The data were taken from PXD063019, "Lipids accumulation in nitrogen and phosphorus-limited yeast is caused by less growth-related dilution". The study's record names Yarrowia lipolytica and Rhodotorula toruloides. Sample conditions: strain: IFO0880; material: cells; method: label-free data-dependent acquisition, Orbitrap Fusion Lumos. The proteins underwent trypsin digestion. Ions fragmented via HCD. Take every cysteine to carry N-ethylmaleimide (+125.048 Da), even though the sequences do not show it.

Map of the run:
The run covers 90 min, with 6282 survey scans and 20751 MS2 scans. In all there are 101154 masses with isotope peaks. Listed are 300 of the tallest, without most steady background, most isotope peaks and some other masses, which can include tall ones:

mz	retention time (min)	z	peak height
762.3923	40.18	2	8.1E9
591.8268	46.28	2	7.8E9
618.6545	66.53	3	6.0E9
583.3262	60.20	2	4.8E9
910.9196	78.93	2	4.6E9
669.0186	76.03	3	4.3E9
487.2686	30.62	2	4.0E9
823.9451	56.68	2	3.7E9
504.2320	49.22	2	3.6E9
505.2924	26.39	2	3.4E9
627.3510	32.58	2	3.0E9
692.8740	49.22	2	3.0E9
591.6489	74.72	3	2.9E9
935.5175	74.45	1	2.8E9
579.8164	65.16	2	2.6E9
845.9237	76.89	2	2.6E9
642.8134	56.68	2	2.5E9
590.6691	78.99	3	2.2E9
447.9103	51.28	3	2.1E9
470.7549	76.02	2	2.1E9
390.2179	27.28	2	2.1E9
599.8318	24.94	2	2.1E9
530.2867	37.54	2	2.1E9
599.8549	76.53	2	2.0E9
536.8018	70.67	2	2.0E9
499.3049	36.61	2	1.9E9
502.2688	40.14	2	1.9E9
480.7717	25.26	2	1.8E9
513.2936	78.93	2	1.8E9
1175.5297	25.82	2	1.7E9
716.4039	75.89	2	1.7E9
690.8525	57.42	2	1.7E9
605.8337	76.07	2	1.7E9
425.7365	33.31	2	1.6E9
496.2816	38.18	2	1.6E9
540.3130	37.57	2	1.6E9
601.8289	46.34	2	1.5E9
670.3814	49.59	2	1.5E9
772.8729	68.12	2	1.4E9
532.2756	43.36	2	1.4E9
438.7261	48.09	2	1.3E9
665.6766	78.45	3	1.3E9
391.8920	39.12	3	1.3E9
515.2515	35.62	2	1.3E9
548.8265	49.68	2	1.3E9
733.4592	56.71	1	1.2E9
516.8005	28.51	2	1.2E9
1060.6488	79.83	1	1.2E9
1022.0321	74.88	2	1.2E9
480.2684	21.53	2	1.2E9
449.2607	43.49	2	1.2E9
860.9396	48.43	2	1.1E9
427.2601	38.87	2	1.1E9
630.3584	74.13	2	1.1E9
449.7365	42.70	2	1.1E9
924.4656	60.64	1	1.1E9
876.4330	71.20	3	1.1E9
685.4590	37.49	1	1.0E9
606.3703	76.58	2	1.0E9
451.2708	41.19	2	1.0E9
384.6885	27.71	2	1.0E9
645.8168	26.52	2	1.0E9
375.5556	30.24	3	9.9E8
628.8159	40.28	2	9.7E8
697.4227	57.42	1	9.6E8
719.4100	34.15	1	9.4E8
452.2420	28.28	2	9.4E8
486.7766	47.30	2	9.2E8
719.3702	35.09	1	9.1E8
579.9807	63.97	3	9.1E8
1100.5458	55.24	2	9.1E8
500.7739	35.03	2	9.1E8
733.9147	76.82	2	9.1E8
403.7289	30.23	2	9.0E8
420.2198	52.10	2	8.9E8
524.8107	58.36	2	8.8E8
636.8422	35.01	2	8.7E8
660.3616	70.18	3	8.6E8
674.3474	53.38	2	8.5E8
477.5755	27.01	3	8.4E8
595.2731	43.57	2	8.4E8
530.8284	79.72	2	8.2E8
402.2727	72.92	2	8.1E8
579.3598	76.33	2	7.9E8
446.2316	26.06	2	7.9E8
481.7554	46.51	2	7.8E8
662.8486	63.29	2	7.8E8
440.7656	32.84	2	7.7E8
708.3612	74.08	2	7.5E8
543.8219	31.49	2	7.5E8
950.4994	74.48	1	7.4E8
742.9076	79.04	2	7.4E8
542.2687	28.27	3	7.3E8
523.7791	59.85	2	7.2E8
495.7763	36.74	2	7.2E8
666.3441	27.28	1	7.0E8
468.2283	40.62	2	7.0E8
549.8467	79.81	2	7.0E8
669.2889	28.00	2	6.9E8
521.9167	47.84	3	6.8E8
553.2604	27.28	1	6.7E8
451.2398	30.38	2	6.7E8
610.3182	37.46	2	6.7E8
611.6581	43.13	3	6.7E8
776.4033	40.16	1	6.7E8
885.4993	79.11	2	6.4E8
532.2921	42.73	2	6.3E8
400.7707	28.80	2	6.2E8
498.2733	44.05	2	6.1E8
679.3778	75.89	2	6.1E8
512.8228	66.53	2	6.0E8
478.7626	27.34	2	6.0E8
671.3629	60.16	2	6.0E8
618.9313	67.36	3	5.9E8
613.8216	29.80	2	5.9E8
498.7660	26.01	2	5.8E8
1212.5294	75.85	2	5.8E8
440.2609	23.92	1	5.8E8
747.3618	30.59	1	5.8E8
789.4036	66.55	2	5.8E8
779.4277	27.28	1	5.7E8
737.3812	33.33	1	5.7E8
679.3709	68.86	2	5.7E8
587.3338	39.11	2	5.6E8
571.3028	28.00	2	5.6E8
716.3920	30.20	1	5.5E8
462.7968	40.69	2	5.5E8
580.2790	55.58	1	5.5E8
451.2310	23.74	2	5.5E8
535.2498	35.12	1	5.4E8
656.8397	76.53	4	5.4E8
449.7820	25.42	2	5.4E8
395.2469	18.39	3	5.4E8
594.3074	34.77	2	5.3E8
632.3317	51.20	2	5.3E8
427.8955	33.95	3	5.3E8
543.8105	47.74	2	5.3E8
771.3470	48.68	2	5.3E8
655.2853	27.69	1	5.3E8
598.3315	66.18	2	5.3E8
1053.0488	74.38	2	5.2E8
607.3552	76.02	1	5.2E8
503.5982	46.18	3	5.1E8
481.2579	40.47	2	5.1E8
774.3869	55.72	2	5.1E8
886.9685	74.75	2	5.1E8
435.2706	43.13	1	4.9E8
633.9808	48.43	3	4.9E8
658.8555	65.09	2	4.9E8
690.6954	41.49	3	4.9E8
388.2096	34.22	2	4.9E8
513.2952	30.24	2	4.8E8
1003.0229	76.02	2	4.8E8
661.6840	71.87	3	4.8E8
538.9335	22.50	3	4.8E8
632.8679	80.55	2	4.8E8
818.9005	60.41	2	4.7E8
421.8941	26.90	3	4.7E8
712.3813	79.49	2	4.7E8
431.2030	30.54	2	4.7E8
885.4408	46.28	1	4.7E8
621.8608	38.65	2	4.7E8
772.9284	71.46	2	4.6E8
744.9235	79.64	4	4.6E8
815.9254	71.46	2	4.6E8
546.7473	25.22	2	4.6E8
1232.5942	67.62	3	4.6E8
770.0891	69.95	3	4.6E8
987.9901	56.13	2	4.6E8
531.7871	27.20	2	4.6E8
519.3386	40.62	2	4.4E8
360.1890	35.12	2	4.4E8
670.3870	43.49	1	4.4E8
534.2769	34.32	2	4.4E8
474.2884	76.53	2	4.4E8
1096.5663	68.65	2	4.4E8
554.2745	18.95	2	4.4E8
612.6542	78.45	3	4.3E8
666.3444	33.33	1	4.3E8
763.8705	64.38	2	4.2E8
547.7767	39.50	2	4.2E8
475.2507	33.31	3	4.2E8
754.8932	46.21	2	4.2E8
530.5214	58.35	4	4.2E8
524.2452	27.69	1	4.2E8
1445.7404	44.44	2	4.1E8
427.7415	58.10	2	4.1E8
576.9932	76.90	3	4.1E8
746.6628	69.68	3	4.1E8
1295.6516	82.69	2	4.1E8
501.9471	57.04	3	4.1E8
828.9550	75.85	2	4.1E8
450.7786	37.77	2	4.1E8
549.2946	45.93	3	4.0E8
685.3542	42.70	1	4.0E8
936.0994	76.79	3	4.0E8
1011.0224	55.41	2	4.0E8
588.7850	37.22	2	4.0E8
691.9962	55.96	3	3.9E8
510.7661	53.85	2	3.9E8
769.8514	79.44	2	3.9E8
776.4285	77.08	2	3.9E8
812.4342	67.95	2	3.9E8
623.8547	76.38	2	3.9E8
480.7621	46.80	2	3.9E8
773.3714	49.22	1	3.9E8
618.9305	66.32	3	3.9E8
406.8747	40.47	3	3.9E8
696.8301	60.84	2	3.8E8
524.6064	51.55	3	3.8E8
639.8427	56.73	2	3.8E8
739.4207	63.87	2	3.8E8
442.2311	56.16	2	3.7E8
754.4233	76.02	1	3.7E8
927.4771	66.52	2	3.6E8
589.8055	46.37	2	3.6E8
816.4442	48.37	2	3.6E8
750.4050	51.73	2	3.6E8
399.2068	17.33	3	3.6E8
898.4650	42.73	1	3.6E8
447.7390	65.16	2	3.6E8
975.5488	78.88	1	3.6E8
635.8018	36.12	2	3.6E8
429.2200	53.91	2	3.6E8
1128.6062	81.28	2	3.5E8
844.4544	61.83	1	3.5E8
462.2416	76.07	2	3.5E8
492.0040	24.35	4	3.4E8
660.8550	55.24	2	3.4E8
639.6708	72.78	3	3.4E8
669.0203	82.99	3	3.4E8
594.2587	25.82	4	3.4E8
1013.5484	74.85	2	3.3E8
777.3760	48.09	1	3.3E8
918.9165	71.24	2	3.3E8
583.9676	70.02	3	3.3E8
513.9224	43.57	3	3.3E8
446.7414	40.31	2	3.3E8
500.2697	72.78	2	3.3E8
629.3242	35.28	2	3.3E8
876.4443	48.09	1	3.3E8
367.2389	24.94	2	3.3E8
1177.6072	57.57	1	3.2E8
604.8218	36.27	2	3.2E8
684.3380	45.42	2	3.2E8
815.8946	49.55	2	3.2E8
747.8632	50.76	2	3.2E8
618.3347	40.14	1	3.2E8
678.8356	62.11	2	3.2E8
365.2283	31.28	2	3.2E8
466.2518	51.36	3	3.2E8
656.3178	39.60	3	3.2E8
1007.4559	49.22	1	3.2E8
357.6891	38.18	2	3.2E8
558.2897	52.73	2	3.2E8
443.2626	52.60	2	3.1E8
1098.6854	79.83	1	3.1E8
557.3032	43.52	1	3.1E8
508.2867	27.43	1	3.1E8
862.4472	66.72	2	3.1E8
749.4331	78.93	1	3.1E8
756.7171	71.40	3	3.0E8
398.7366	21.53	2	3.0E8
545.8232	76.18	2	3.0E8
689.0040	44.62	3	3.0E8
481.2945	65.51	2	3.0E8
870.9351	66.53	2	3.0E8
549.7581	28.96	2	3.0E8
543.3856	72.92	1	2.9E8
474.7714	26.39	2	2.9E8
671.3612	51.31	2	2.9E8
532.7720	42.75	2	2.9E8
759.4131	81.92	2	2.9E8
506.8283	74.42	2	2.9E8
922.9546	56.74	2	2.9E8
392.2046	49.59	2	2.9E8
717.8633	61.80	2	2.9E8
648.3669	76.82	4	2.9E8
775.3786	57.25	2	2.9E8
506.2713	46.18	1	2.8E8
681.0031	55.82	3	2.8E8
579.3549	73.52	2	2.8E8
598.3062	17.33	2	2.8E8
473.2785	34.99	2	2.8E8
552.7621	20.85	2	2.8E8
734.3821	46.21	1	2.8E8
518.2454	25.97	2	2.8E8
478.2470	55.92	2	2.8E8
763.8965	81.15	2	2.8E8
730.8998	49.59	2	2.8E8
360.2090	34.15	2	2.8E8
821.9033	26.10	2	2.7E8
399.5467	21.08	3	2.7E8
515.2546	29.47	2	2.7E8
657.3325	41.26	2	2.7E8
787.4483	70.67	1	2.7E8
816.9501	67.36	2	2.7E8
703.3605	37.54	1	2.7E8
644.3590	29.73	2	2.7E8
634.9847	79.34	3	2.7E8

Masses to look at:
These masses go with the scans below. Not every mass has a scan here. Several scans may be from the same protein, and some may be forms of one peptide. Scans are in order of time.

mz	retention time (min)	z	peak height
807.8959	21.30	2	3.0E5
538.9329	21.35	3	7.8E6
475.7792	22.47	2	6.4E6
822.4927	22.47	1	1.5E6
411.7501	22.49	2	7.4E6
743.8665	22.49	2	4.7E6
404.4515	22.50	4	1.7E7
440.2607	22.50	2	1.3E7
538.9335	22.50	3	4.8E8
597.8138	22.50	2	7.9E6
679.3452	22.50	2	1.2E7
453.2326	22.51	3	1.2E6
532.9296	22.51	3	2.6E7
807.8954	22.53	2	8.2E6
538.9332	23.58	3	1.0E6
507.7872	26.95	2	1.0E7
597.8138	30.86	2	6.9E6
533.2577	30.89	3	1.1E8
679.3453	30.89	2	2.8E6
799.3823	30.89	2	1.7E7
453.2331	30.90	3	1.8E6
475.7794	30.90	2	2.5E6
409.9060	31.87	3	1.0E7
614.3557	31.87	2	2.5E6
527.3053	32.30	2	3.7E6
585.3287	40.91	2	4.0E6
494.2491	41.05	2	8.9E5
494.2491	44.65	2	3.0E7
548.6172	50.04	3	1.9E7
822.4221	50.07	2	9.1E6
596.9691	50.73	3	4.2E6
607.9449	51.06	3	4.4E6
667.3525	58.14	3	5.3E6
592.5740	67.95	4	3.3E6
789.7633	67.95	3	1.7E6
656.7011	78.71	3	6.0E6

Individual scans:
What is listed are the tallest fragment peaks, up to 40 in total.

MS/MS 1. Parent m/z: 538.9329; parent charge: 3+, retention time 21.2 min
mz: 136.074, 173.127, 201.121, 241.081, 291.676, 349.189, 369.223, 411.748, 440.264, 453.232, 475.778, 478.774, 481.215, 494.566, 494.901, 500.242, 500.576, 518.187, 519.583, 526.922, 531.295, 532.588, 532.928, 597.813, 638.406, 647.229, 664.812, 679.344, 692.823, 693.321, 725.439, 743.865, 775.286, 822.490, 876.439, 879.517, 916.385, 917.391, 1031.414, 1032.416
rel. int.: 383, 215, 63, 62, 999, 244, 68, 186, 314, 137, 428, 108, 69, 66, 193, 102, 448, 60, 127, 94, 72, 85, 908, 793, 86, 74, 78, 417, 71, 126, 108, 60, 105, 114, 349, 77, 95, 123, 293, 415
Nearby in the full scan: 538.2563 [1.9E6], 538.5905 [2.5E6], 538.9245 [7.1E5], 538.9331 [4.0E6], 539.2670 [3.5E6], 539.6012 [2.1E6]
Call: QEYDEAGPSVVHRK
Confidence in the match: very strong
From: Actin (ACT1, A0A061B6H5)
Peaks accounted for:
532.93  prec-H2O^3+
597.81  y11^2+
475.78  y9^2+
679.34  y12^2+
136.07  Imm-Y
440.26  y8^2+
411.75  y7^2+
453.23  y12^3+
822.49  y7
725.44  y6
775.29  b7-H2O
638.41  y5
879.52  y8
647.23  b5-H2O
531.30  y10-H2O^2+
241.08  b2-NH3
743.87  y13^2+
518.19  b4-H2O

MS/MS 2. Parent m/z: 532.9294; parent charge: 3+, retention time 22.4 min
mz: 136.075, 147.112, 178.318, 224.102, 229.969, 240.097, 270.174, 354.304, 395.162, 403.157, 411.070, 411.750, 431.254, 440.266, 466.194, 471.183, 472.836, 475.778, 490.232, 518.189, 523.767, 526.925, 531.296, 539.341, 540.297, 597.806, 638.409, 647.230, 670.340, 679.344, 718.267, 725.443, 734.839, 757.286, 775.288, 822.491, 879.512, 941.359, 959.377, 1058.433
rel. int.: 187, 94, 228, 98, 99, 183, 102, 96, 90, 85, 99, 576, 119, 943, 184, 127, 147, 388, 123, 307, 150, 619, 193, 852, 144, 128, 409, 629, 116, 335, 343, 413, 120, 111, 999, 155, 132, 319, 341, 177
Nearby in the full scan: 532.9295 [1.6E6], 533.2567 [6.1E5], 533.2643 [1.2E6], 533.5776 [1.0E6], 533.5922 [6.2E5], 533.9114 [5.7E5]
Relative to scan 1, the neutral mass is about 18.01 Da lighter. Shared peaks include scan 1's y5, y6, y7, y7^2+, y8, y9^2+, y11^2+ and y12^2+.
Call: QE(-18.01)YDEAGPSVVHRK
Confidence in the match: moderate
Lower-ranked matches: QEYDE(-18.01)AGPSVVHRK, very weak; QEYD(-18.01)EAGPSVVHRK, very weak
Positional isomers that this scan does not fully resolve.
From: Actin (ACT1, A0A061B6H5)
Fragments explained for the leading candidate:
775.29  b7
440.27  y3
539.34  y4
647.23  b5
526.93  prec-H2O^3+
411.75  y7^2+
725.44  y6
638.41  y5
475.78  y9^2+
718.27  b6
959.38  b9
679.34  y12^2+
941.36  b9-H2O
518.19  b4
531.30  y10-H2O^2+
136.08  Imm-Y
240.10  b2
1058.43  b10
822.49  y7
540.30  y10^2+
879.51  y8
597.81  y11^2+
431.25  y8-H2O^2+
670.34  y12-H2O^2+
757.29  b7-H2O
270.17  y4^2+
147.11  y1
403.16  b3

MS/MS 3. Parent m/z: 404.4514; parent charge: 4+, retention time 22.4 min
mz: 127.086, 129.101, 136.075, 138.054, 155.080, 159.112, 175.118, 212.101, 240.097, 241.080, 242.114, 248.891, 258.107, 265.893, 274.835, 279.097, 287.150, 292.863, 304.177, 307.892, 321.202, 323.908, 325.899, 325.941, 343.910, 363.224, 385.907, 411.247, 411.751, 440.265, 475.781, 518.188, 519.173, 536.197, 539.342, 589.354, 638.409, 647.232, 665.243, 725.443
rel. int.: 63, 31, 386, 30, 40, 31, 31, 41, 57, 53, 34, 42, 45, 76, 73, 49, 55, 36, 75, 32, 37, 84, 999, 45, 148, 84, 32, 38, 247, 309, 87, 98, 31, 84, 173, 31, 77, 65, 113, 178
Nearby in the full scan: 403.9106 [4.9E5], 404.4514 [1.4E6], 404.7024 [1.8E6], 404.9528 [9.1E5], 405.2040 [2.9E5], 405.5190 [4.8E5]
Same neutral mass as scan 1, at another charge. The peaks in common include scan 1's y5, y6, y7^2+ and y9^2+.
Call: QEYDEAGPSVVHRK
Confidence in the match: very strong
From: Actin (ACT1, A0A061B6H5)
Peaks accounted for:
136.08  Imm-Y
440.27  y3
411.75  y7^2+
725.44  y6
539.34  y4
665.24  b5
518.19  b4-H2O
475.78  y9^2+
536.20  b4
363.22  y6^2+
638.41  y5
274.84  y7^3+
647.23  b5-H2O
127.09  int(GP-CO)
240.10  b2-H2O
241.08  b2-NH3
279.10  int(YD)
258.11  b2
155.08  int(GP)
242.11  int(GPS)
519.17  b4-NH3
129.10  y1-H2O

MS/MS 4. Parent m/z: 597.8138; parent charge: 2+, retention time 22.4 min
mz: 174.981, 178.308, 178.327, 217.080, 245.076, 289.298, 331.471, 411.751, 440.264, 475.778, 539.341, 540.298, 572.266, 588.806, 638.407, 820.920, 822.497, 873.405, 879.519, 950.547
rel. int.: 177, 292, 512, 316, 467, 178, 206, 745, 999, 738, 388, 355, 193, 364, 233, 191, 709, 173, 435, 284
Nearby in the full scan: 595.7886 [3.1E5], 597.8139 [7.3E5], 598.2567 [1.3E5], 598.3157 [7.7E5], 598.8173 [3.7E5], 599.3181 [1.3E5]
Relative to scan 3, the neutral mass is about 420.16 Da lighter. The two peak together, so the shorter may have broken off the longer in the ion source. The peaks in common include that scan's y4, y5, y7^2+ and y9^2+. Shifted by that mass: that scan's b5 to 245.08 (b2 here).
Call: DEAGPSVVHRK
Confidence in the match: very strong
From: Actin (ACT1, A0A061B6H5)
Peaks accounted for:
440.26  y8^2+
411.75  y7^2+
475.78  y9^2+
822.50  y7
245.08  b2
879.52  y8
539.34  y4
588.81  prec-H2O^2+
540.30  y10^2+
217.08  a2
950.55  y9
638.41  y5

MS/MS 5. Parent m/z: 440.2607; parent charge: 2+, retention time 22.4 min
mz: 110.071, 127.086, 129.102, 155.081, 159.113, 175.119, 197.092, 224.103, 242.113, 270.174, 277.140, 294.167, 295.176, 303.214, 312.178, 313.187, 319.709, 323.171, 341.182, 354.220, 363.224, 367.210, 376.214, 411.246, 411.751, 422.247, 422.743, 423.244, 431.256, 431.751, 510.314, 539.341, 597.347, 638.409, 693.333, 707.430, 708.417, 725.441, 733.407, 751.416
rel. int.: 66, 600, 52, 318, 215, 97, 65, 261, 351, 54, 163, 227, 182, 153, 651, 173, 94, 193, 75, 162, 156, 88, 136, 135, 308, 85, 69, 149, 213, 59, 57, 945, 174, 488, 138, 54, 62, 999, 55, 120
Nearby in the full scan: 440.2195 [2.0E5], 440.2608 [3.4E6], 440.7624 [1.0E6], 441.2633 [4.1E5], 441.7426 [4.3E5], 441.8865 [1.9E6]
Relative to scan 4, this peptide measures about 315.11 Da lighter. The two peak together, so the shorter may have broken off the longer in the ion source. Shared peaks include that scan's y4, y5 and y7^2+.
Call: GPSVVHRK
Confidence in the match: very strong
From: Actin (ACT1, A0A061B6H5)
Peaks accounted for:
725.44  y6
539.34  y4
127.09  a2
638.41  y5
242.11  b3
155.08  b2
411.75  y7^2+
224.10  b3-H2O
294.17  int(HR)
431.26  prec-H2O^2+
323.17  b4-H2O
313.19  a4
354.22  y6-H2O^2+
363.22  y6^2+
303.21  y2
423.24  y3-NH3
319.71  y5^2+
367.21  b7^2+
341.18  b4
110.07  Imm-H
708.42  y6-NH3
431.75  prec-NH3^2+
733.41  b7
707.43  y6-H2O
270.17  y4^2+
129.10  y1-H2O

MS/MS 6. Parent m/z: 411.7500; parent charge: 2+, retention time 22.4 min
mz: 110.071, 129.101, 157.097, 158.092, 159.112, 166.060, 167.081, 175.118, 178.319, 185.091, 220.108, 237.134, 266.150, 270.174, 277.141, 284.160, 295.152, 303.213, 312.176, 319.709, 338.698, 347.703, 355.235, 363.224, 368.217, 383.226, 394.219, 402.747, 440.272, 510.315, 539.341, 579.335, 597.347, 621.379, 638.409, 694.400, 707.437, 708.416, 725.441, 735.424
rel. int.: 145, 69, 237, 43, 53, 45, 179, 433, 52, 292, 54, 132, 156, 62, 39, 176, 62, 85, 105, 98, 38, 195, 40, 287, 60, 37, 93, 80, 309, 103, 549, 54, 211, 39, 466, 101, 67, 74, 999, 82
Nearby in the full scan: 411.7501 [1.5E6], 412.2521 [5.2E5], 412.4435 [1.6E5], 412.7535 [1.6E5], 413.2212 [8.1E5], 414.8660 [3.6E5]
Relative to scan 5, the neutral mass is about 57.02 Da lighter. The two peak together, so the shorter may have broken off the longer in the ion source. Shared peaks include scan 5's y2, y4, y4^2+, y5, y5^2+, y6 and y6^2+. Moved by the same mass, divided by the ion's charge: scan 5's b3 to 185.09 (b2 here), b4 to 284.16 (b3 here), b7^2+ to 338.70 (b6^2+ here).
Call: PSVVHRK
Confidence in the match: very strong
From: Actin (ACT1, A0A061B6H5)
Peaks accounted for:
725.44  y6
539.34  y4
638.41  y5
440.27  y3
185.09  b2
363.22  y6^2+
157.10  a2
167.08  b2-H2O
284.16  b3
266.15  b3-H2O
110.07  Imm-H
237.13  int(VH)
319.71  y5^2+
303.21  y2
402.75  prec-H2O^2+
708.42  y6-NH3
129.10  y1-H2O
707.44  y6-H2O
270.17  y4^2+
355.24  a4
621.38  y5-NH3
338.70  b6^2+
383.23  b4

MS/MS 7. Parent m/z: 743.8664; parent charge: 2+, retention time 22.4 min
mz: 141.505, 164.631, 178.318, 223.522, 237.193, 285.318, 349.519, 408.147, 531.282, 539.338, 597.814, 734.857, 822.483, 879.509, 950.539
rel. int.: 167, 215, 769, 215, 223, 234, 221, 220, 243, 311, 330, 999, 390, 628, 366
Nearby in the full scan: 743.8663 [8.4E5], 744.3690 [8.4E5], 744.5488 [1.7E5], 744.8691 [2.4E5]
Against scan 1, this peptide measures about 128.06 Da lighter. Recurring here: that scan's y7, y8 and y11^2+.
Call: EYDEAGPSVVHRK
Confidence in the match: very strong
From: Actin (ACT1, A0A061B6H5)
Peaks accounted for:
734.86  prec-H2O^2+
879.51  y8
822.48  y7
950.54  y9
597.81  y11^2+
539.34  y4
531.28  y10-H2O^2+
408.15  b3

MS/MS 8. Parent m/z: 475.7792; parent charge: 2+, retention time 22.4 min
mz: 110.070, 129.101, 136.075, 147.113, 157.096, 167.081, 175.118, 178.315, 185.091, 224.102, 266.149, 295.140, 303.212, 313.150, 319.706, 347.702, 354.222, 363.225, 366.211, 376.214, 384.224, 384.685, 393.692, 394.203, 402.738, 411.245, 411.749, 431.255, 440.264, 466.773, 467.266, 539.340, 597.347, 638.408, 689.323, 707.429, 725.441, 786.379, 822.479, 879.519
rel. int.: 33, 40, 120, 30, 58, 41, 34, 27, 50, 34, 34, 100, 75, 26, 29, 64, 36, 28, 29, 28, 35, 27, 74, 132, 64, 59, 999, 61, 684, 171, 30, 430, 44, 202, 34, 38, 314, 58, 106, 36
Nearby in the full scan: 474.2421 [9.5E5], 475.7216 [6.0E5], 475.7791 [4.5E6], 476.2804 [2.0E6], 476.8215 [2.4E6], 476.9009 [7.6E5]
Relative to scan 5, this peptide measures about 71.04 Da heavier. The two peak together, so the shorter may have broken off the longer in the ion source. Shared peaks include that scan's y2, y4, y5, y5^2+, y6, y6^2+ and y7^2+. Moved by the same mass: scan 5's b3 to 313.15 (b4 here).
Call: AGPSVVHRK
Confidence in the match: very strong
From: Actin (ACT1, A0A061B6H5)
Peaks accounted for:
411.75  y7^2+
440.26  y8^2+
539.34  y4
725.44  y6
638.41  y5
466.77  prec-H2O^2+
394.20  b5-H2O
295.14  b4-H2O
303.21  y2
402.74  y7-H2O^2+
431.26  y8-H2O^2+
157.10  int(PS-CO)
185.09  int(PS)
167.08  int(PS-H2O)
129.10  y1-H2O
707.43  y6-H2O
879.52  y8
354.22  y6-H2O^2+
110.07  Imm-H
147.11  y1
467.27  prec-NH3^2+
319.71  y5^2+
363.23  y6^2+
313.15  b4

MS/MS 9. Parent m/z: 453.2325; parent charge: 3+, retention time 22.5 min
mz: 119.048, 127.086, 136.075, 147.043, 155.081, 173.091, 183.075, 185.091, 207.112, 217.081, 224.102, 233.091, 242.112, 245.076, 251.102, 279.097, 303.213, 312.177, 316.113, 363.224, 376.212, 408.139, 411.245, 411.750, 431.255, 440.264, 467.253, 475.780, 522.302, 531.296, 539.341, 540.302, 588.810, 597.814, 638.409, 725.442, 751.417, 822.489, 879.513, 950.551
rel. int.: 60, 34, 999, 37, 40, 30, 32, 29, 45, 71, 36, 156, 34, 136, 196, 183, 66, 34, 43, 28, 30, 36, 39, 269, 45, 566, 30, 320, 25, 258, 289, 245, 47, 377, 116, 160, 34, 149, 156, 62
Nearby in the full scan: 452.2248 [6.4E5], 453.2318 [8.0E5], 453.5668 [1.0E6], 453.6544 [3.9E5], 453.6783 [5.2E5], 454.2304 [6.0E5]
Relative to scan 7, this peptide measures about 129.04 Da lighter. The two peak together, so the shorter may have broken off the longer in the ion source. Shared peaks include that scan's y4, y7, y8, y9 and y11^2+. Moved by the same mass: scan 7's b3 to 279.10 (b2 here).
Call: YDEAGPSVVHRK
Confidence in the match: very strong
From: Actin (ACT1, A0A061B6H5)
Peaks accounted for:
136.08  Imm-Y
597.81  y11^2+
475.78  y9^2+
539.34  y4
411.75  y7^2+
531.30  y10-H2O^2+
540.30  y10^2+
251.10  a2
279.10  b2
725.44  y6
879.51  y8
822.49  y7
245.08  int(DE)
638.41  y5
217.08  int(DE-CO)
303.21  y2
950.55  y9
588.81  y11-H2O^2+
431.26  y8-H2O^2+
316.11  int(DEA)
155.08  int(GP)
224.10  int(GPS-H2O)
408.14  b3
127.09  int(GP-CO)
242.11  int(GPS)
185.09  int(PS)
363.22  y6^2+

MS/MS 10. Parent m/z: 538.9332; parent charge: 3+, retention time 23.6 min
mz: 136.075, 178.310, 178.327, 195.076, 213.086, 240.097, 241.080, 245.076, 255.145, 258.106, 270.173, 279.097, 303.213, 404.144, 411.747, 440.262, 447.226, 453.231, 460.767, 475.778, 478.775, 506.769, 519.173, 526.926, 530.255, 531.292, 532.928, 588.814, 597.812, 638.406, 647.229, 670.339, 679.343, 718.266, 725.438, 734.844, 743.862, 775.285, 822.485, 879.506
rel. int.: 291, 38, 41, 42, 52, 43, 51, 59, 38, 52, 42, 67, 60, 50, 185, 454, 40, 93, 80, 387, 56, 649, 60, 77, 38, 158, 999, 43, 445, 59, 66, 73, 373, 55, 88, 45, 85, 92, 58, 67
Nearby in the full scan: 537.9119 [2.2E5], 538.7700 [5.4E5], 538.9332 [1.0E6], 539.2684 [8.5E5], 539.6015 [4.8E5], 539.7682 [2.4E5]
The same precursor as scan 1, but 2 min later. The peaks in common include that scan's y7^2+, y8, y8^2+, y9^2+, y11^2+, y12^2+, y12^3+ and y13^2+.
Call: QEYDEAGPSVVHRK
Confidence in the match: very strong
From: Actin (ACT1, A0A061B6H5)
Peaks accounted for:
532.93  prec-H2O^3+
440.26  y8^2+
597.81  y11^2+
475.78  y9^2+
679.34  y12^2+
136.08  Imm-Y
411.75  y7^2+
531.29  y10-H2O^2+
453.23  y12^3+
775.29  b7-H2O
725.44  y6
743.86  y13^2+
670.34  y12-H2O^2+
279.10  int(YD)
879.51  y8
647.23  b5-H2O
519.17  b4-NH3
303.21  y2
638.41  y5
245.08  int(DE)
822.49  y7
718.27  b6-H2O
258.11  b2
241.08  b2-NH3
404.14  b3-NH3
734.84  b13^2+
588.81  y11-H2O^2+
240.10  b2-H2O
270.17  y4^2+

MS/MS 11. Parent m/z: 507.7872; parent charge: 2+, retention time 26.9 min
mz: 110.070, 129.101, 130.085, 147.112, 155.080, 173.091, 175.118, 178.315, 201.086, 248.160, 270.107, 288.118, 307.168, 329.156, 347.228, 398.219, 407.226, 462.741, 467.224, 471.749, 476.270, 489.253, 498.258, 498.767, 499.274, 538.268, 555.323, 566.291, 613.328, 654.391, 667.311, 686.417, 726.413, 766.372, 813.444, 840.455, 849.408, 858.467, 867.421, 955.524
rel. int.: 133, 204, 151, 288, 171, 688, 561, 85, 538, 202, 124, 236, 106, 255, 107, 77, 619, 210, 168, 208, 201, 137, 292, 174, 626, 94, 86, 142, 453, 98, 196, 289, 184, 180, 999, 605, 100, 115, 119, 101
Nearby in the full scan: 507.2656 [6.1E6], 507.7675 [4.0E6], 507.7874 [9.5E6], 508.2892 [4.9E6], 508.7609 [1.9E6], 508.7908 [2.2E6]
Call: RGDIIVADR
Confidence in the match: very strong
From: serine C-palmitoyltransferase (FGENESH: predicted gene_12.208, A0A0K3CNB9)
Peaks accounted for:
499.27  prec-NH3^2+
840.46  b8
175.12  y1
686.42  y6
329.16  b3
858.47  y8
654.39  b6
555.32  b5

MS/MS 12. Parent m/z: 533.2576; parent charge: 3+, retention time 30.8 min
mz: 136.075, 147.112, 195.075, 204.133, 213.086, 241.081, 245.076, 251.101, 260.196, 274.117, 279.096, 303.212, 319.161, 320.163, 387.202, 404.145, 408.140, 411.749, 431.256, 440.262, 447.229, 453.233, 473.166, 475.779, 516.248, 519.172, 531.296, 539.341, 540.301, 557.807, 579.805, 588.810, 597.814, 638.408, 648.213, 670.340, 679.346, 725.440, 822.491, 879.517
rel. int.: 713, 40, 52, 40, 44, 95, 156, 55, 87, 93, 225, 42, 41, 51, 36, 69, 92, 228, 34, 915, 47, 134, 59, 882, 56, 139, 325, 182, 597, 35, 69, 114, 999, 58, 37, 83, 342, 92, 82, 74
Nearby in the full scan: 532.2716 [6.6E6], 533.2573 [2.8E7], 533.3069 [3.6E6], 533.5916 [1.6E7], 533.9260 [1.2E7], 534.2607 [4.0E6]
Compared with scan 3, the neutral mass is about 17.03 Da lighter. Recurring here: that scan's y4, y5, y6, y7^2+ and y9^2+. Moved by the same mass: scan 3's b2 to 241.08, b4 to 519.17, b5 to 648.21.
Call: (-17.03)-QEYDEAGPSVVHRK
Confidence in the match: very strong
From: Actin (ACT1, A0A061B6H5)
Peaks accounted for:
597.81  y11^2+
440.26  y8^2+
475.78  y9^2+
136.08  Imm-Y
540.30  y10^2+
679.35  y12^2+
531.30  y10-H2O^2+
411.75  y7^2+
279.10  int(YD)
539.34  y4
245.08  int(DE)
519.17  b4
453.23  y12^3+
588.81  y11-H2O^2+
241.08  b2
725.44  y6
408.14  int(EYD)
670.34  y12-H2O^2+
822.49  y7
879.52  y8
404.15  b3
638.41  y5
251.10  int(YD-CO)
213.09  a2
303.21  y2
147.11  y1
648.21  b5
431.26  y8-H2O^2+

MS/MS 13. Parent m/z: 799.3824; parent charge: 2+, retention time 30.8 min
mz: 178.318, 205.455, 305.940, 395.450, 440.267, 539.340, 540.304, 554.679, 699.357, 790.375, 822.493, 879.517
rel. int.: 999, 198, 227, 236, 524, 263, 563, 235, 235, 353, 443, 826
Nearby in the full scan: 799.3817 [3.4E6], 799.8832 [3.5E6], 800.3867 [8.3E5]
The same neutral mass as scan 12, at another charge and at about the same time. Shared peaks include scan 12's y4, y7, y8 and y10^2+.
Call: (-17.03)-QEYDEAGPSVVHRK
Confidence in the match: strong
From: Actin (ACT1, A0A061B6H5)
Peaks accounted for:
879.52  y8
540.30  y10^2+
440.27  y3
822.49  y7
790.38  prec-H2O^2+
539.34  y4

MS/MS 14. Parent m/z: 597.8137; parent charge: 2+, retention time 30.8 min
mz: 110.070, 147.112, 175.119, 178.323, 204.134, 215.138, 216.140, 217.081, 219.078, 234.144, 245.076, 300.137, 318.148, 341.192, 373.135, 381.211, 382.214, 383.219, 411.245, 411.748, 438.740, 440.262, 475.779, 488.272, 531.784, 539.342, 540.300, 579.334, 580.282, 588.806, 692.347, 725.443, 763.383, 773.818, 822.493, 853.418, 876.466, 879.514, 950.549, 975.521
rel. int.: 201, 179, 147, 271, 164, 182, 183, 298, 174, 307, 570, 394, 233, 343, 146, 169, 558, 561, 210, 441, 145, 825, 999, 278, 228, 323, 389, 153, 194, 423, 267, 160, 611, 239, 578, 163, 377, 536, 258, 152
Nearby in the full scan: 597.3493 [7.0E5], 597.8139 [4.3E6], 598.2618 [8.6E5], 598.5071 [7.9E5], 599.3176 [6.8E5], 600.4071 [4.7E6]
The same precursor as scan 4, but 8 min later. The peaks in common include scan 4's y4, y7, y7^2+, y8, y8^2+, y9, y9^2+ and y10^2+.
Call: DEAGPSVVHRK
Confidence in the match: very strong
From: Actin (ACT1, A0A061B6H5)
Peaks accounted for:
475.78  y9^2+
440.26  y8^2+
822.49  y7
245.08  b2
879.51  y8
411.75  y7^2+
588.81  prec-H2O^2+
540.30  y10^2+
539.34  y4
217.08  a2
950.55  y9
531.78  y10-NH3^2+
110.07  Imm-H
147.11  y1
725.44  y6
373.14  b4

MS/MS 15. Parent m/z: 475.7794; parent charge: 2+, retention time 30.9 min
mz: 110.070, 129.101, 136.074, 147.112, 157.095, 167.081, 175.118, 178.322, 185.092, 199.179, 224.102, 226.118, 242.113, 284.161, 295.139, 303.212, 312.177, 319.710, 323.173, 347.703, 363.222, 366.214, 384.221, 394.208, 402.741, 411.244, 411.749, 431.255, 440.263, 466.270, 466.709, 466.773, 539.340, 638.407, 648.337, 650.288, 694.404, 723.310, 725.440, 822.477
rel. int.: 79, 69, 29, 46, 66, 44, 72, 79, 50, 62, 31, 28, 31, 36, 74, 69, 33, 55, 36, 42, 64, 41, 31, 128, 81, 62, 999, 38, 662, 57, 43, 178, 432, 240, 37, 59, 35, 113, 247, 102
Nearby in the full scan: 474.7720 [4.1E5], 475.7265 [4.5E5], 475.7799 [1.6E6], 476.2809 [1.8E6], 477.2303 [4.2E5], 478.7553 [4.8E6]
Same precursor as scan 8, but 8 min later. Recurring here: scan 8's y2, y4, y5, y5^2+, y6, y6^2+, y7^2+ and y8^2+.
Call: AGPSVVHRK
Confidence in the match: very strong
From: Actin (ACT1, A0A061B6H5)
Peaks accounted for:
411.75  y7^2+
440.26  y8^2+
539.34  y4
725.44  y6
638.41  y5
466.77  prec-H2O^2+
394.21  b5-H2O
402.74  y7-H2O^2+
110.07  Imm-H
295.14  b4-H2O
303.21  y2
129.10  y1-H2O
157.10  int(PS-CO)
363.22  y6^2+
319.71  y5^2+
185.09  int(PS)
147.11  y1
167.08  int(PS-H2O)
431.26  y8-H2O^2+
648.34  b7
284.16  int(PSV)
242.11  int(GPS)
224.10  int(GPS-H2O)
226.12  b3

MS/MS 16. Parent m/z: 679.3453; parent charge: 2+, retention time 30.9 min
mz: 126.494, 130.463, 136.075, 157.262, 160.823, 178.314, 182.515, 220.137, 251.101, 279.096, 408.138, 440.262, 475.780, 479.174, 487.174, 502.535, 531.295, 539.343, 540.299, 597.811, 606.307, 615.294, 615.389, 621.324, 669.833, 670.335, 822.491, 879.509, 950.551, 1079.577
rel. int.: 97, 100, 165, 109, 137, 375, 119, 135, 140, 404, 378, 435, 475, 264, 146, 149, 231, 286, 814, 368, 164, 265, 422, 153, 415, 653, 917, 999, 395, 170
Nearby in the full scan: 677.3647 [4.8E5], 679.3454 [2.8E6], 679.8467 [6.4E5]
Same neutral mass as scan 9, in a different charge state, but 8 min later. Shared peaks include that scan's b3, y4, y7, y8, y9, y9^2+, y10^2+ and y11^2+.
Call: YDEAGPSVVHRK
Confidence in the match: very strong
From: Actin (ACT1, A0A061B6H5)
Peaks accounted for:
879.51  y8
822.49  y7
540.30  y10^2+
670.34  prec-H2O^2+
475.78  y9^2+
440.26  y8^2+
279.10  b2
950.55  y9
408.14  b3
597.81  y11^2+
539.34  y4
479.17  b4
531.30  y10-H2O^2+
1079.58  y10
136.08  Imm-Y
251.10  a2

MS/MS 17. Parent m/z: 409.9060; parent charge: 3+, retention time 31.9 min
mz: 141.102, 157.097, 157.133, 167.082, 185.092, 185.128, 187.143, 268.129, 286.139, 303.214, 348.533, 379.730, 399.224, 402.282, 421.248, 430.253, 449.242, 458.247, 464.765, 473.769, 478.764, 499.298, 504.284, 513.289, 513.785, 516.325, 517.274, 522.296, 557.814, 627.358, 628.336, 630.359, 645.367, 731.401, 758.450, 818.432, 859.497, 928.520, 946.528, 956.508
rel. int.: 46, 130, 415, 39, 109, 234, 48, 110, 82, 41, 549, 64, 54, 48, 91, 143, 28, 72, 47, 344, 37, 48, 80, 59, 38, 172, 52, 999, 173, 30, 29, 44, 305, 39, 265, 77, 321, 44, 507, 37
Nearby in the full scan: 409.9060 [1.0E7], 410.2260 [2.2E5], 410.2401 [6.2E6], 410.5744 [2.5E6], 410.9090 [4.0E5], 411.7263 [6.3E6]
Call: IAPSTLENVRK
Confidence in the match: very strong
From: serine C-palmitoyltransferase (FGENESH: predicted gene_12.208, A0A0K3CNB9)
Peaks accounted for:
522.30  y9^2+
348.53  y9^3+
946.53  y8
157.13  a2
473.77  y8^2+
859.50  y7
645.37  y5
758.45  y6
185.13  b2
557.81  y10^2+
516.33  y4
430.25  y7^2+
157.10  int(PS-CO)
268.13  int(PST-H2O)
185.09  int(PS)
421.25  y7-H2O^2+
286.14  int(PST)
379.73  y6^2+
513.29  y9-H2O^2+
399.22  int(PSTL)
402.28  y3
499.30  y4-NH3
464.77  y8-H2O^2+
928.52  y8-H2O
303.21  y2
167.08  int(PS-H2O)
513.79  y9-NH3^2+
627.36  y5-H2O
628.34  y5-NH3

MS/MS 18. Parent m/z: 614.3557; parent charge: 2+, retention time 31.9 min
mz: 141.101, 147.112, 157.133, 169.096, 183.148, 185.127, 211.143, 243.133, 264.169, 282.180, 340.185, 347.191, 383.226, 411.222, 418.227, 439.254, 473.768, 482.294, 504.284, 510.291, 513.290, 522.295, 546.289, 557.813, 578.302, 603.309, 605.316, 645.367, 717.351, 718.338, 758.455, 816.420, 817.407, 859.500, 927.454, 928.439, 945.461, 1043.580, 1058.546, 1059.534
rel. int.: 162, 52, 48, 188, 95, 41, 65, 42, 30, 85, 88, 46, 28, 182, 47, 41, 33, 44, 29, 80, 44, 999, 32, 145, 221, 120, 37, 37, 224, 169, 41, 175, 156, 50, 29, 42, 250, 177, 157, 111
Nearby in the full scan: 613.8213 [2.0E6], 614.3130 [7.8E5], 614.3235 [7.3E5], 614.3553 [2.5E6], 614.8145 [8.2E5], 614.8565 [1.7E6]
The same neutral mass as scan 17, at another charge and at about the same time. Shared peaks include that scan's b2, y5, y6, y7, y8^2+, y9^2+ and y10^2+.
Call: IAPSTLENVRK
Confidence in the match: very strong
From: serine C-palmitoyltransferase (FGENESH: predicted gene_12.208, A0A0K3CNB9)
Peaks accounted for:
522.30  y9^2+
1043.58  y9
557.81  y10^2+
282.18  b3
147.11  y1
859.50  y7
157.13  a2
513.29  y9-H2O^2+
185.13  b2
758.46  y6
645.37  y5
473.77  y8^2+
264.17  b3-H2O
Probable second peptide in the scan: APIEVNGGAAAEK (2+, m/z 613.82): b2 169.10, y3 347.19, b4 411.22, y4 418.23, b5 510.29, y6 546.29, y7 603.31, y8 717.35, y9 816.42, y10 945.46, y11 1058.55

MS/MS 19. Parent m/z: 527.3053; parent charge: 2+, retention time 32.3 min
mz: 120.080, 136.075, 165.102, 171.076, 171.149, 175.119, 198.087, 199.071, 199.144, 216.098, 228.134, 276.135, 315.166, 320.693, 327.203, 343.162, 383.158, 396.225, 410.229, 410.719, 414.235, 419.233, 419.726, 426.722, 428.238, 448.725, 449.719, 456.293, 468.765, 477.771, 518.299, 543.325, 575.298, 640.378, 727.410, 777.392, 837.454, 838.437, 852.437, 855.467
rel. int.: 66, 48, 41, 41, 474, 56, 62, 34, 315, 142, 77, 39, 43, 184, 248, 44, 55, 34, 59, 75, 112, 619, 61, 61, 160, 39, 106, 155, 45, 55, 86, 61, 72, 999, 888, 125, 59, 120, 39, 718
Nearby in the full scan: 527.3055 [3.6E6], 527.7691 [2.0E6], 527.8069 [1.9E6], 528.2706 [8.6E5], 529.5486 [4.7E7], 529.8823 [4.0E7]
Call: VVQSPSPALR
Confidence in the match: very strong
From: alcohol dehydrogenase (FGENESH: predicted gene_7.349, A0A0K3CGK2)
Peaks accounted for:
640.38  y6
727.41  y7
855.47  y8
419.23  y8-H2O^2+
171.15  a2
199.14  b2
327.20  b3
320.69  y6^2+
428.24  y8^2+
456.29  y4
216.10  int(QS)
838.44  y8-NH3
414.24  b4
518.30  prec-H2O^2+
228.13  int(VQ)
198.09  int(QS-H2O)
419.73  y8-NH3^2+
543.33  y5
837.45  y8-H2O
175.12  y1
477.77  y9^2+
468.77  y9-H2O^2+
315.17  int(VQS)
396.23  b4-H2O

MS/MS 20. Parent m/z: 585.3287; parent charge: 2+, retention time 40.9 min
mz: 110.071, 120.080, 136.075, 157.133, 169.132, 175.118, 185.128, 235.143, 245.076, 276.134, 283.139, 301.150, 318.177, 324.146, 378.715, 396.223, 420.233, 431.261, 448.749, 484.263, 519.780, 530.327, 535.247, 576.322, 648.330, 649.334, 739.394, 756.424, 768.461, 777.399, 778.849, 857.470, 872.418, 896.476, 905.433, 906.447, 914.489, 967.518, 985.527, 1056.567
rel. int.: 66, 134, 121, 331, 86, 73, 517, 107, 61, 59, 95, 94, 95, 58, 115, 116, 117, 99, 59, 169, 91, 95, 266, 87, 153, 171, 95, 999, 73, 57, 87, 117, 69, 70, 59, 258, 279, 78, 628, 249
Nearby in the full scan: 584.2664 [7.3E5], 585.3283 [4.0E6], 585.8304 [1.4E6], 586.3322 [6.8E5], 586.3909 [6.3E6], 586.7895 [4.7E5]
Call: IAAGTPEVLNGK
Confidence in the match: very strong
From: alcohol dehydrogenase (FGENESH: predicted gene_7.349, A0A0K3CGK2)
Peaks accounted for:
756.42  y7
985.53  y10
185.13  b2
157.13  a2
914.49  y9
1056.57  y11
484.26  y10-H2O^2+
857.47  y8
420.23  y8-H2O^2+
396.22  b5-H2O
378.72  y7^2+
431.26  y4
318.18  y3
739.39  b8
530.33  y5
301.15  y3-NH3
519.78  y11-H2O^2+
576.32  prec-H2O^2+
967.52  y10-H2O
896.48  y9-H2O
448.75  y9-H2O^2+

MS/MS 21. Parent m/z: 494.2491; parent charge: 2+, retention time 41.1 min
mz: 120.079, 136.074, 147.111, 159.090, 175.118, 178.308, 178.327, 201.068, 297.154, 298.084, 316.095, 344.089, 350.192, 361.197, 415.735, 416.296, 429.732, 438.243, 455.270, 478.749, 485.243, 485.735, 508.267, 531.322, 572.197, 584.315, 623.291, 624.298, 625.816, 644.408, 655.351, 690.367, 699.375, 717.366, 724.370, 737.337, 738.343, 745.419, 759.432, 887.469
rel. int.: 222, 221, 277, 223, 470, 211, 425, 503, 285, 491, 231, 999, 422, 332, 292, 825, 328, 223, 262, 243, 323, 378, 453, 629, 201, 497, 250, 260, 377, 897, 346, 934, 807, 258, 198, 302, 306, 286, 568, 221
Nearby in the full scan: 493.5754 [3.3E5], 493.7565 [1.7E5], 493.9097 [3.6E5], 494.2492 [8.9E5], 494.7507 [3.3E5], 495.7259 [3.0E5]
Call: CDLDIRK
Confidence in the match: very strong
From: Actin (ACT1, A0A061B6H5)
Peaks accounted for:
344.09  b2
644.41  y5
416.30  y3
531.32  y4
759.43  y6
201.07  a1
485.74  prec-NH3^2+
485.24  prec-H2O^2+
147.11  y1
316.10  a2
572.20  b4

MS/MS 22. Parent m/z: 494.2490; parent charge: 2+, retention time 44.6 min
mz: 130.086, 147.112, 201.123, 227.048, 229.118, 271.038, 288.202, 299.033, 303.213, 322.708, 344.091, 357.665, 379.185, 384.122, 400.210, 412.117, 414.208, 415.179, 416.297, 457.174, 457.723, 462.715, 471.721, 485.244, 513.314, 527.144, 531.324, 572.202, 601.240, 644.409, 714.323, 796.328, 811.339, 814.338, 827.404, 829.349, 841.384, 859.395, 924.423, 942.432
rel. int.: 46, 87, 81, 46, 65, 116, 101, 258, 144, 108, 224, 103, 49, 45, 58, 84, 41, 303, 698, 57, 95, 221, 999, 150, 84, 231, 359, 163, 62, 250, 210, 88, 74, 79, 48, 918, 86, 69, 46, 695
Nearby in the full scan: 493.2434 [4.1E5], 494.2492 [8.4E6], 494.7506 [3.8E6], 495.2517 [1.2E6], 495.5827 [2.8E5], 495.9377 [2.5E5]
Same precursor as scan 21, but 4 min later. Shared peaks include scan 21's b2, b4, y1, y3, y4 and y5.
Call: CDLDIRK
Confidence in the match: very strong
From: Actin (ACT1, A0A061B6H5)
Peaks accounted for:
416.30  y3
531.32  y4
644.41  y5
344.09  b2
572.20  b4
485.24  prec-H2O^2+
303.21  y2
322.71  y5^2+
147.11  y1
841.38  b6
513.31  y4-H2O
457.17  b3
130.09  y1-NH3

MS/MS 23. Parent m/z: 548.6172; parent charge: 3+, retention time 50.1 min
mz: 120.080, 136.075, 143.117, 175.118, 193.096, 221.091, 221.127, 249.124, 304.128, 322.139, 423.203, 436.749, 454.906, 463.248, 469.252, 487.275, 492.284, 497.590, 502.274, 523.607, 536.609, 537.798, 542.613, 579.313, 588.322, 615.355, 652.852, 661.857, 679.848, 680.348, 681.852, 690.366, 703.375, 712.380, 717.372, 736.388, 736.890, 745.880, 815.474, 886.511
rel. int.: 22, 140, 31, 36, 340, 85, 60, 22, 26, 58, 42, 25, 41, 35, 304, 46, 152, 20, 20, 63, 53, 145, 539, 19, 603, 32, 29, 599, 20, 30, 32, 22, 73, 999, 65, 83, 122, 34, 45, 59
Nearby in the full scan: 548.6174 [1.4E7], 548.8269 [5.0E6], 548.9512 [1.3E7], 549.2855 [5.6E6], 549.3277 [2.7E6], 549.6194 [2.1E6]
Call: GYTFTTTAEREIVR
Confidence in the match: very strong
From: Actin (ACT1, A0A061B6H5)
Peaks accounted for:
712.38  y12^2+
588.32  y10^2+
661.86  y11^2+
542.61  prec-H2O^3+
193.10  a2
537.80  y9^2+
136.08  Imm-Y
221.09  b2
703.38  y12-H2O^2+
221.13  int(TF-CO)
322.14  b3
487.28  y8^2+
175.12  y1
652.85  y11-H2O^2+
304.13  b3-H2O
436.75  y7^2+
249.12  int(TF)
120.08  Imm-F
579.31  y10-H2O^2+
Probable second peptide in the scan: LPASLLQAQR (2+, m/z 548.83): y4 502.27, y5 615.36, y7 815.47, y8 886.51

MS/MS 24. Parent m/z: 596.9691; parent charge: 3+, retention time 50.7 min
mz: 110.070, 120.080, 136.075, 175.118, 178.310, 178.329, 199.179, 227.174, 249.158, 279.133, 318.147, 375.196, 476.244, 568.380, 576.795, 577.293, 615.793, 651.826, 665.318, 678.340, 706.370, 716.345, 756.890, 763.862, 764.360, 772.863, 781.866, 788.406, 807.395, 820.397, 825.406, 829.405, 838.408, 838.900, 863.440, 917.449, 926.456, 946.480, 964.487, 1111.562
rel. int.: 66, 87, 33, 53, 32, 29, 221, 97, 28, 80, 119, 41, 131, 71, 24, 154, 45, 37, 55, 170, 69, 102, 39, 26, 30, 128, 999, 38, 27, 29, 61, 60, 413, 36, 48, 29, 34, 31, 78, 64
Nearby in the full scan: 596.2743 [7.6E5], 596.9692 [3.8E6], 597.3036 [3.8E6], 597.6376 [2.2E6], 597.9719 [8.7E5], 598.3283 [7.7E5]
Call: ILMERGYTFTTTAER
Confidence in the match: very strong
From: Actin (ACT1, A0A061B6H5)
Peaks accounted for:
781.87  y13^2+
838.41  y14^2+
199.18  a2
678.34  y6
577.29  y5
476.24  y4
772.86  y13-H2O^2+
716.35  y12^2+
227.17  b2
120.08  Imm-F
964.49  b8
1111.56  b9
825.41  y7
829.41  y14-H2O^2+
175.12  y1
863.44  b7
375.20  y3
651.83  y11^2+
926.46  y8
136.08  Imm-Y
946.48  b8-H2O
807.40  y7-H2O

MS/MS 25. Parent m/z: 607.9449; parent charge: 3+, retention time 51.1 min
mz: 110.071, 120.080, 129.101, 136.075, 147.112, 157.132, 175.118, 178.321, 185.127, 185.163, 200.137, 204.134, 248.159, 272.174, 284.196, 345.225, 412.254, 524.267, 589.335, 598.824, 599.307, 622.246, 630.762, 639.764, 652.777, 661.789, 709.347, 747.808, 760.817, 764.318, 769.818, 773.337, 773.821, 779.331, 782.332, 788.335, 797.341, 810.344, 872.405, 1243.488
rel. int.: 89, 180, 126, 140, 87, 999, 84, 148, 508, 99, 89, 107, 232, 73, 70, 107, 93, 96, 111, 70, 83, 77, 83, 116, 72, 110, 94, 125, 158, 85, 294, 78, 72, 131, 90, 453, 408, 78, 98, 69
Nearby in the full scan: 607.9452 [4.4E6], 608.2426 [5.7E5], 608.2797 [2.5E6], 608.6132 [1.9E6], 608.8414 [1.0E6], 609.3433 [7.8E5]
Call: unidentified

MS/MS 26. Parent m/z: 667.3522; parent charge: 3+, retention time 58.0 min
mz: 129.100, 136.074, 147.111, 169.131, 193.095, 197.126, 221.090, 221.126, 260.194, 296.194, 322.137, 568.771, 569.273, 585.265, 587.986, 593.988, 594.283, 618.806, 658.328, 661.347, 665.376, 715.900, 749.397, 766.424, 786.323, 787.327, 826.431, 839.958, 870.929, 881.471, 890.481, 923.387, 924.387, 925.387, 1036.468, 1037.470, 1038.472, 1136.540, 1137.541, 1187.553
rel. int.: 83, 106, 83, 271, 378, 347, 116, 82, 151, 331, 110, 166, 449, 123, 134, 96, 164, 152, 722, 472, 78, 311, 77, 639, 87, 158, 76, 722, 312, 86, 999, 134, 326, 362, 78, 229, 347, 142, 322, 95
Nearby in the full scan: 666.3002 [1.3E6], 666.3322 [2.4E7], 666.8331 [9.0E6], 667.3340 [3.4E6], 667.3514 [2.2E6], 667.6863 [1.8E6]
Compared with scan 23, the neutral mass is about 356.21 Da heavier. Recurring here: scan 23's b2 and b3. Shifted by that mass, divided by the ion's charge: scan 23's y8^2+ to 665.38 (y11^2+ here), y9^2+ to 715.90 (y12^2+ here), y10^2+ to 766.42 (y13^2+ here), y11^2+ to 839.96 (y14^2+ here), y12^2+ to 890.48 (y15^2+ here).
Call: GYTFTTTAEREIVRDIK
Confidence in the match: strong
From: Actin (ACT1, A0A061B6H5)
Peaks accounted for:
890.48  y15^2+
839.96  y14^2+
766.42  y13^2+
661.35  prec-H2O^3+
193.10  a2
870.93  b15^2+
715.90  y12^2+
260.19  y2
221.09  b2
322.14  b3
136.07  Imm-Y
593.99  y15^3+
881.47  y15-H2O^2+
129.10  y1-H2O
147.11  y1
665.38  y11^2+

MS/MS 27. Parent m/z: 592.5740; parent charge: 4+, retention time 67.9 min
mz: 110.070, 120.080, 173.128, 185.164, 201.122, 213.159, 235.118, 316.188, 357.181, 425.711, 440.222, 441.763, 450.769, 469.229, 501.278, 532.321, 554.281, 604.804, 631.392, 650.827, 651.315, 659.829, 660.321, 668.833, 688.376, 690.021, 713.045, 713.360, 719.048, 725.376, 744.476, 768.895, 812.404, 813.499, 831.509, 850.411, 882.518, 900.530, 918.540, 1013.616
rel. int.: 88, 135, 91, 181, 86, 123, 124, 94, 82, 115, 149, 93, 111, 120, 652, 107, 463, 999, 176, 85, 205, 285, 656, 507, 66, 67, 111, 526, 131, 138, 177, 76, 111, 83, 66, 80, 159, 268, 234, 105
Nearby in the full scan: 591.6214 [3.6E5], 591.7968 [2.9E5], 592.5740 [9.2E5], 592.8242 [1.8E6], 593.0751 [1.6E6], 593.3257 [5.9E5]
Call: VLPHALLSSLQTGLSHPDPATGR
Confidence in the match: very strong
From: BY PROTMAP: gi|647394802|emb|CDR36036.1| RHTO0S01e12772g1_1 [Rhodosporidium toruloides] (FGENESH: predicted gene_2.339, A0A0K3C6M6)
Peaks accounted for:
604.80  y12^2+
660.32  y13-NH3^2+
501.28  y5
713.36  y7
668.83  y13^2+
554.28  y11^2+
659.83  y13-H2O^2+
900.53  b9-H2O
918.54  b9
185.16  a2
744.48  b7
631.39  b6
725.38  y14^2+
719.05  y21^3+
235.12  int(PH)
213.16  b2
469.23  y9^2+
425.71  y8^2+
812.40  y16^2+
450.77  b9-H2O^2+
532.32  int(PHALL)
1013.62  b10-H2O
173.13  int(LS-CO)
110.07  Imm-H
201.12  int(LS)
813.50  b8-H2O
357.18  y7^2+
850.41  y8
768.90  y15^2+
831.51  b8

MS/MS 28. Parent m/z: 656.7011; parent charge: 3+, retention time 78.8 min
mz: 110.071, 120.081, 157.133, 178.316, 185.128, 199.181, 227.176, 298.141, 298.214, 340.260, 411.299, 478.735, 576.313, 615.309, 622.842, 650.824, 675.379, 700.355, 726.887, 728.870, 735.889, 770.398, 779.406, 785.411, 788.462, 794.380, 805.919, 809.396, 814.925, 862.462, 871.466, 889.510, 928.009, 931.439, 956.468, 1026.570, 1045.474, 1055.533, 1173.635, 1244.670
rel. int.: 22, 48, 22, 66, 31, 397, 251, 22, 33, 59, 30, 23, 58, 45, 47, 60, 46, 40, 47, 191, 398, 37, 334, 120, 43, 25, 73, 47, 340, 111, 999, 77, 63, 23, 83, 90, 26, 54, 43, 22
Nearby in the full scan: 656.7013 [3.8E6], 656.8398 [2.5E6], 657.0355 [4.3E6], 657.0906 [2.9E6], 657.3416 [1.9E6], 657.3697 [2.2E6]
Call: IILASPEAFHTLVAATASR
Confidence in the match: very strong
From: BY PROTMAP: gi|647394802|emb|CDR36036.1| RHTO0S01e12772g1_1 [Rhodosporidium toruloides] (FGENESH: predicted gene_2.339, A0A0K3C6M6)
Peaks accounted for:
871.47  y17^2+
735.89  y14^2+
199.18  a2
814.93  y16^2+
779.41  y15^2+
227.18  b2
862.46  y17-H2O^2+
1026.57  y10
889.51  y9
805.92  y16-H2O^2+
928.01  y18^2+
340.26  b3
576.31  y6
120.08  Imm-F
622.84  y12^2+
726.89  y14-H2O^2+
675.38  y7
1173.64  y11
788.46  y8
770.40  y15-H2O^2+
298.21  int(ILA)
185.13  int(LA)
411.30  b4
298.14  int(PEA)
157.13  int(LA-CO)
110.07  Imm-H
1244.67  y12
Probable second peptide in the scan: TLHPMTQFVIGVAALNHDSQFAAR (4+, m/z 656.84): y7 794.38, b7 809.40, y8 931.44, b8 956.47, b9 1055.53

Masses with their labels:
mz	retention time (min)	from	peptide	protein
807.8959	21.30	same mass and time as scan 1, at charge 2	QEYDEAGPSVVHRK	ACT1
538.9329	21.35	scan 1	QEYDEAGPSVVHRK	ACT1
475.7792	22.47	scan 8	AGPSVVHRK	ACT1
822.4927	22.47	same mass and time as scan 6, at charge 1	PSVVHRK	ACT1
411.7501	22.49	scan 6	PSVVHRK	ACT1
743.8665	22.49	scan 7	EYDEAGPSVVHRK	ACT1
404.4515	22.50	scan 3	QEYDEAGPSVVHRK	ACT1
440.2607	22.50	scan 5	GPSVVHRK	ACT1
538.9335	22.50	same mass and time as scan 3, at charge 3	QEYDEAGPSVVHRK	ACT1
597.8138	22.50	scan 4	DEAGPSVVHRK	ACT1
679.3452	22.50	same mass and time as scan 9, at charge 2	YDEAGPSVVHRK	ACT1
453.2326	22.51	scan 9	YDEAGPSVVHRK	ACT1
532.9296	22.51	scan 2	QE(-18.01)YDEAGPSVVHRK (site uncertain)	ACT1
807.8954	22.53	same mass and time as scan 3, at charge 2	QEYDEAGPSVVHRK	ACT1
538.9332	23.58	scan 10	QEYDEAGPSVVHRK	ACT1
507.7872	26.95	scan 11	RGDIIVADR	serine C-palmitoyltransferase (A0A0K3CNB9)
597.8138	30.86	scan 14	DEAGPSVVHRK	ACT1
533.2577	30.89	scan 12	(-17.03)-QEYDEAGPSVVHRK	ACT1
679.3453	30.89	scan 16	YDEAGPSVVHRK	ACT1
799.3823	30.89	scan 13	(-17.03)-QEYDEAGPSVVHRK	ACT1
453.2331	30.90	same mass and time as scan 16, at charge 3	YDEAGPSVVHRK	ACT1
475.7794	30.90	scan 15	AGPSVVHRK	ACT1
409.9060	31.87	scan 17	IAPSTLENVRK	serine C-palmitoyltransferase (A0A0K3CNB9)
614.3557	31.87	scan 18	IAPSTLENVRK	serine C-palmitoyltransferase (A0A0K3CNB9)
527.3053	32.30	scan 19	VVQSPSPALR	alcohol dehydrogenase (A0A0K3CGK2)
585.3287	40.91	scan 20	IAAGTPEVLNGK	alcohol dehydrogenase (A0A0K3CGK2)
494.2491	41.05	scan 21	CDLDIRK	ACT1
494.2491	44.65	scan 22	CDLDIRK	ACT1
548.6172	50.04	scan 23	GYTFTTTAEREIVR	ACT1
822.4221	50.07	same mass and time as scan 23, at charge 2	GYTFTTTAEREIVR	ACT1
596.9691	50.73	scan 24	ILMERGYTFTTTAER	ACT1
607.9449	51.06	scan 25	unknown	-
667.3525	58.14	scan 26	GYTFTTTAEREIVRDIK	ACT1
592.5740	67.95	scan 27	VLPHALLSSLQTGLSHPDPATGR	BY PROTMAP: gi|647394802|emb|CDR36036.1| RHTO0S01e12772g1_1 [Rhodosporidium toruloides] (A0A0K3C6M6)
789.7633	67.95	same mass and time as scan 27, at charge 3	VLPHALLSSLQTGLSHPDPATGR	BY PROTMAP: gi|647394802|emb|CDR36036.1| RHTO0S01e12772g1_1 [Rhodosporidium toruloides] (A0A0K3C6M6)
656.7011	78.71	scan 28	IILASPEAFHTLVAATASR	BY PROTMAP: gi|647394802|emb|CDR36036.1| RHTO0S01e12772g1_1 [Rhodosporidium toruloides] (A0A0K3C6M6)

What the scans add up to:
- Scans 1, 2, 3, 4, 5, 6, 7, 8, 9, 10, 12, 13, 14, 15, 16, 21, 22, 23, 24 and 26: 11 peptides of Actin (ACT1, A0A061B6H5). These scans cover residues 192-213, 285-291 and 360-373 of its 375 residues.
- Scans 11, 17 and 18: 2 peptides of serine C-palmitoyltransferase (FGENESH: predicted gene_12.208, A0A0K3CNB9). These scans cover residues 247-255 and 467-477 of its 614 residues.
- Scans 19 and 20: 2 peptides of alcohol dehydrogenase (FGENESH: predicted gene_7.349, A0A0K3CGK2). These scans cover residues 1713-1724 and 2865-2874 of its 2991 residues.
- Scans 27 and 28: 2 peptides of BY PROTMAP: gi|647394802|emb|CDR36036.1| RHTO0S01e12772g1_1 [Rhodosporidium toruloides] (FGENESH: predicted gene_2.339, A0A0K3C6M6). These scans cover residues 129-151 and 814-832 of its 993 residues.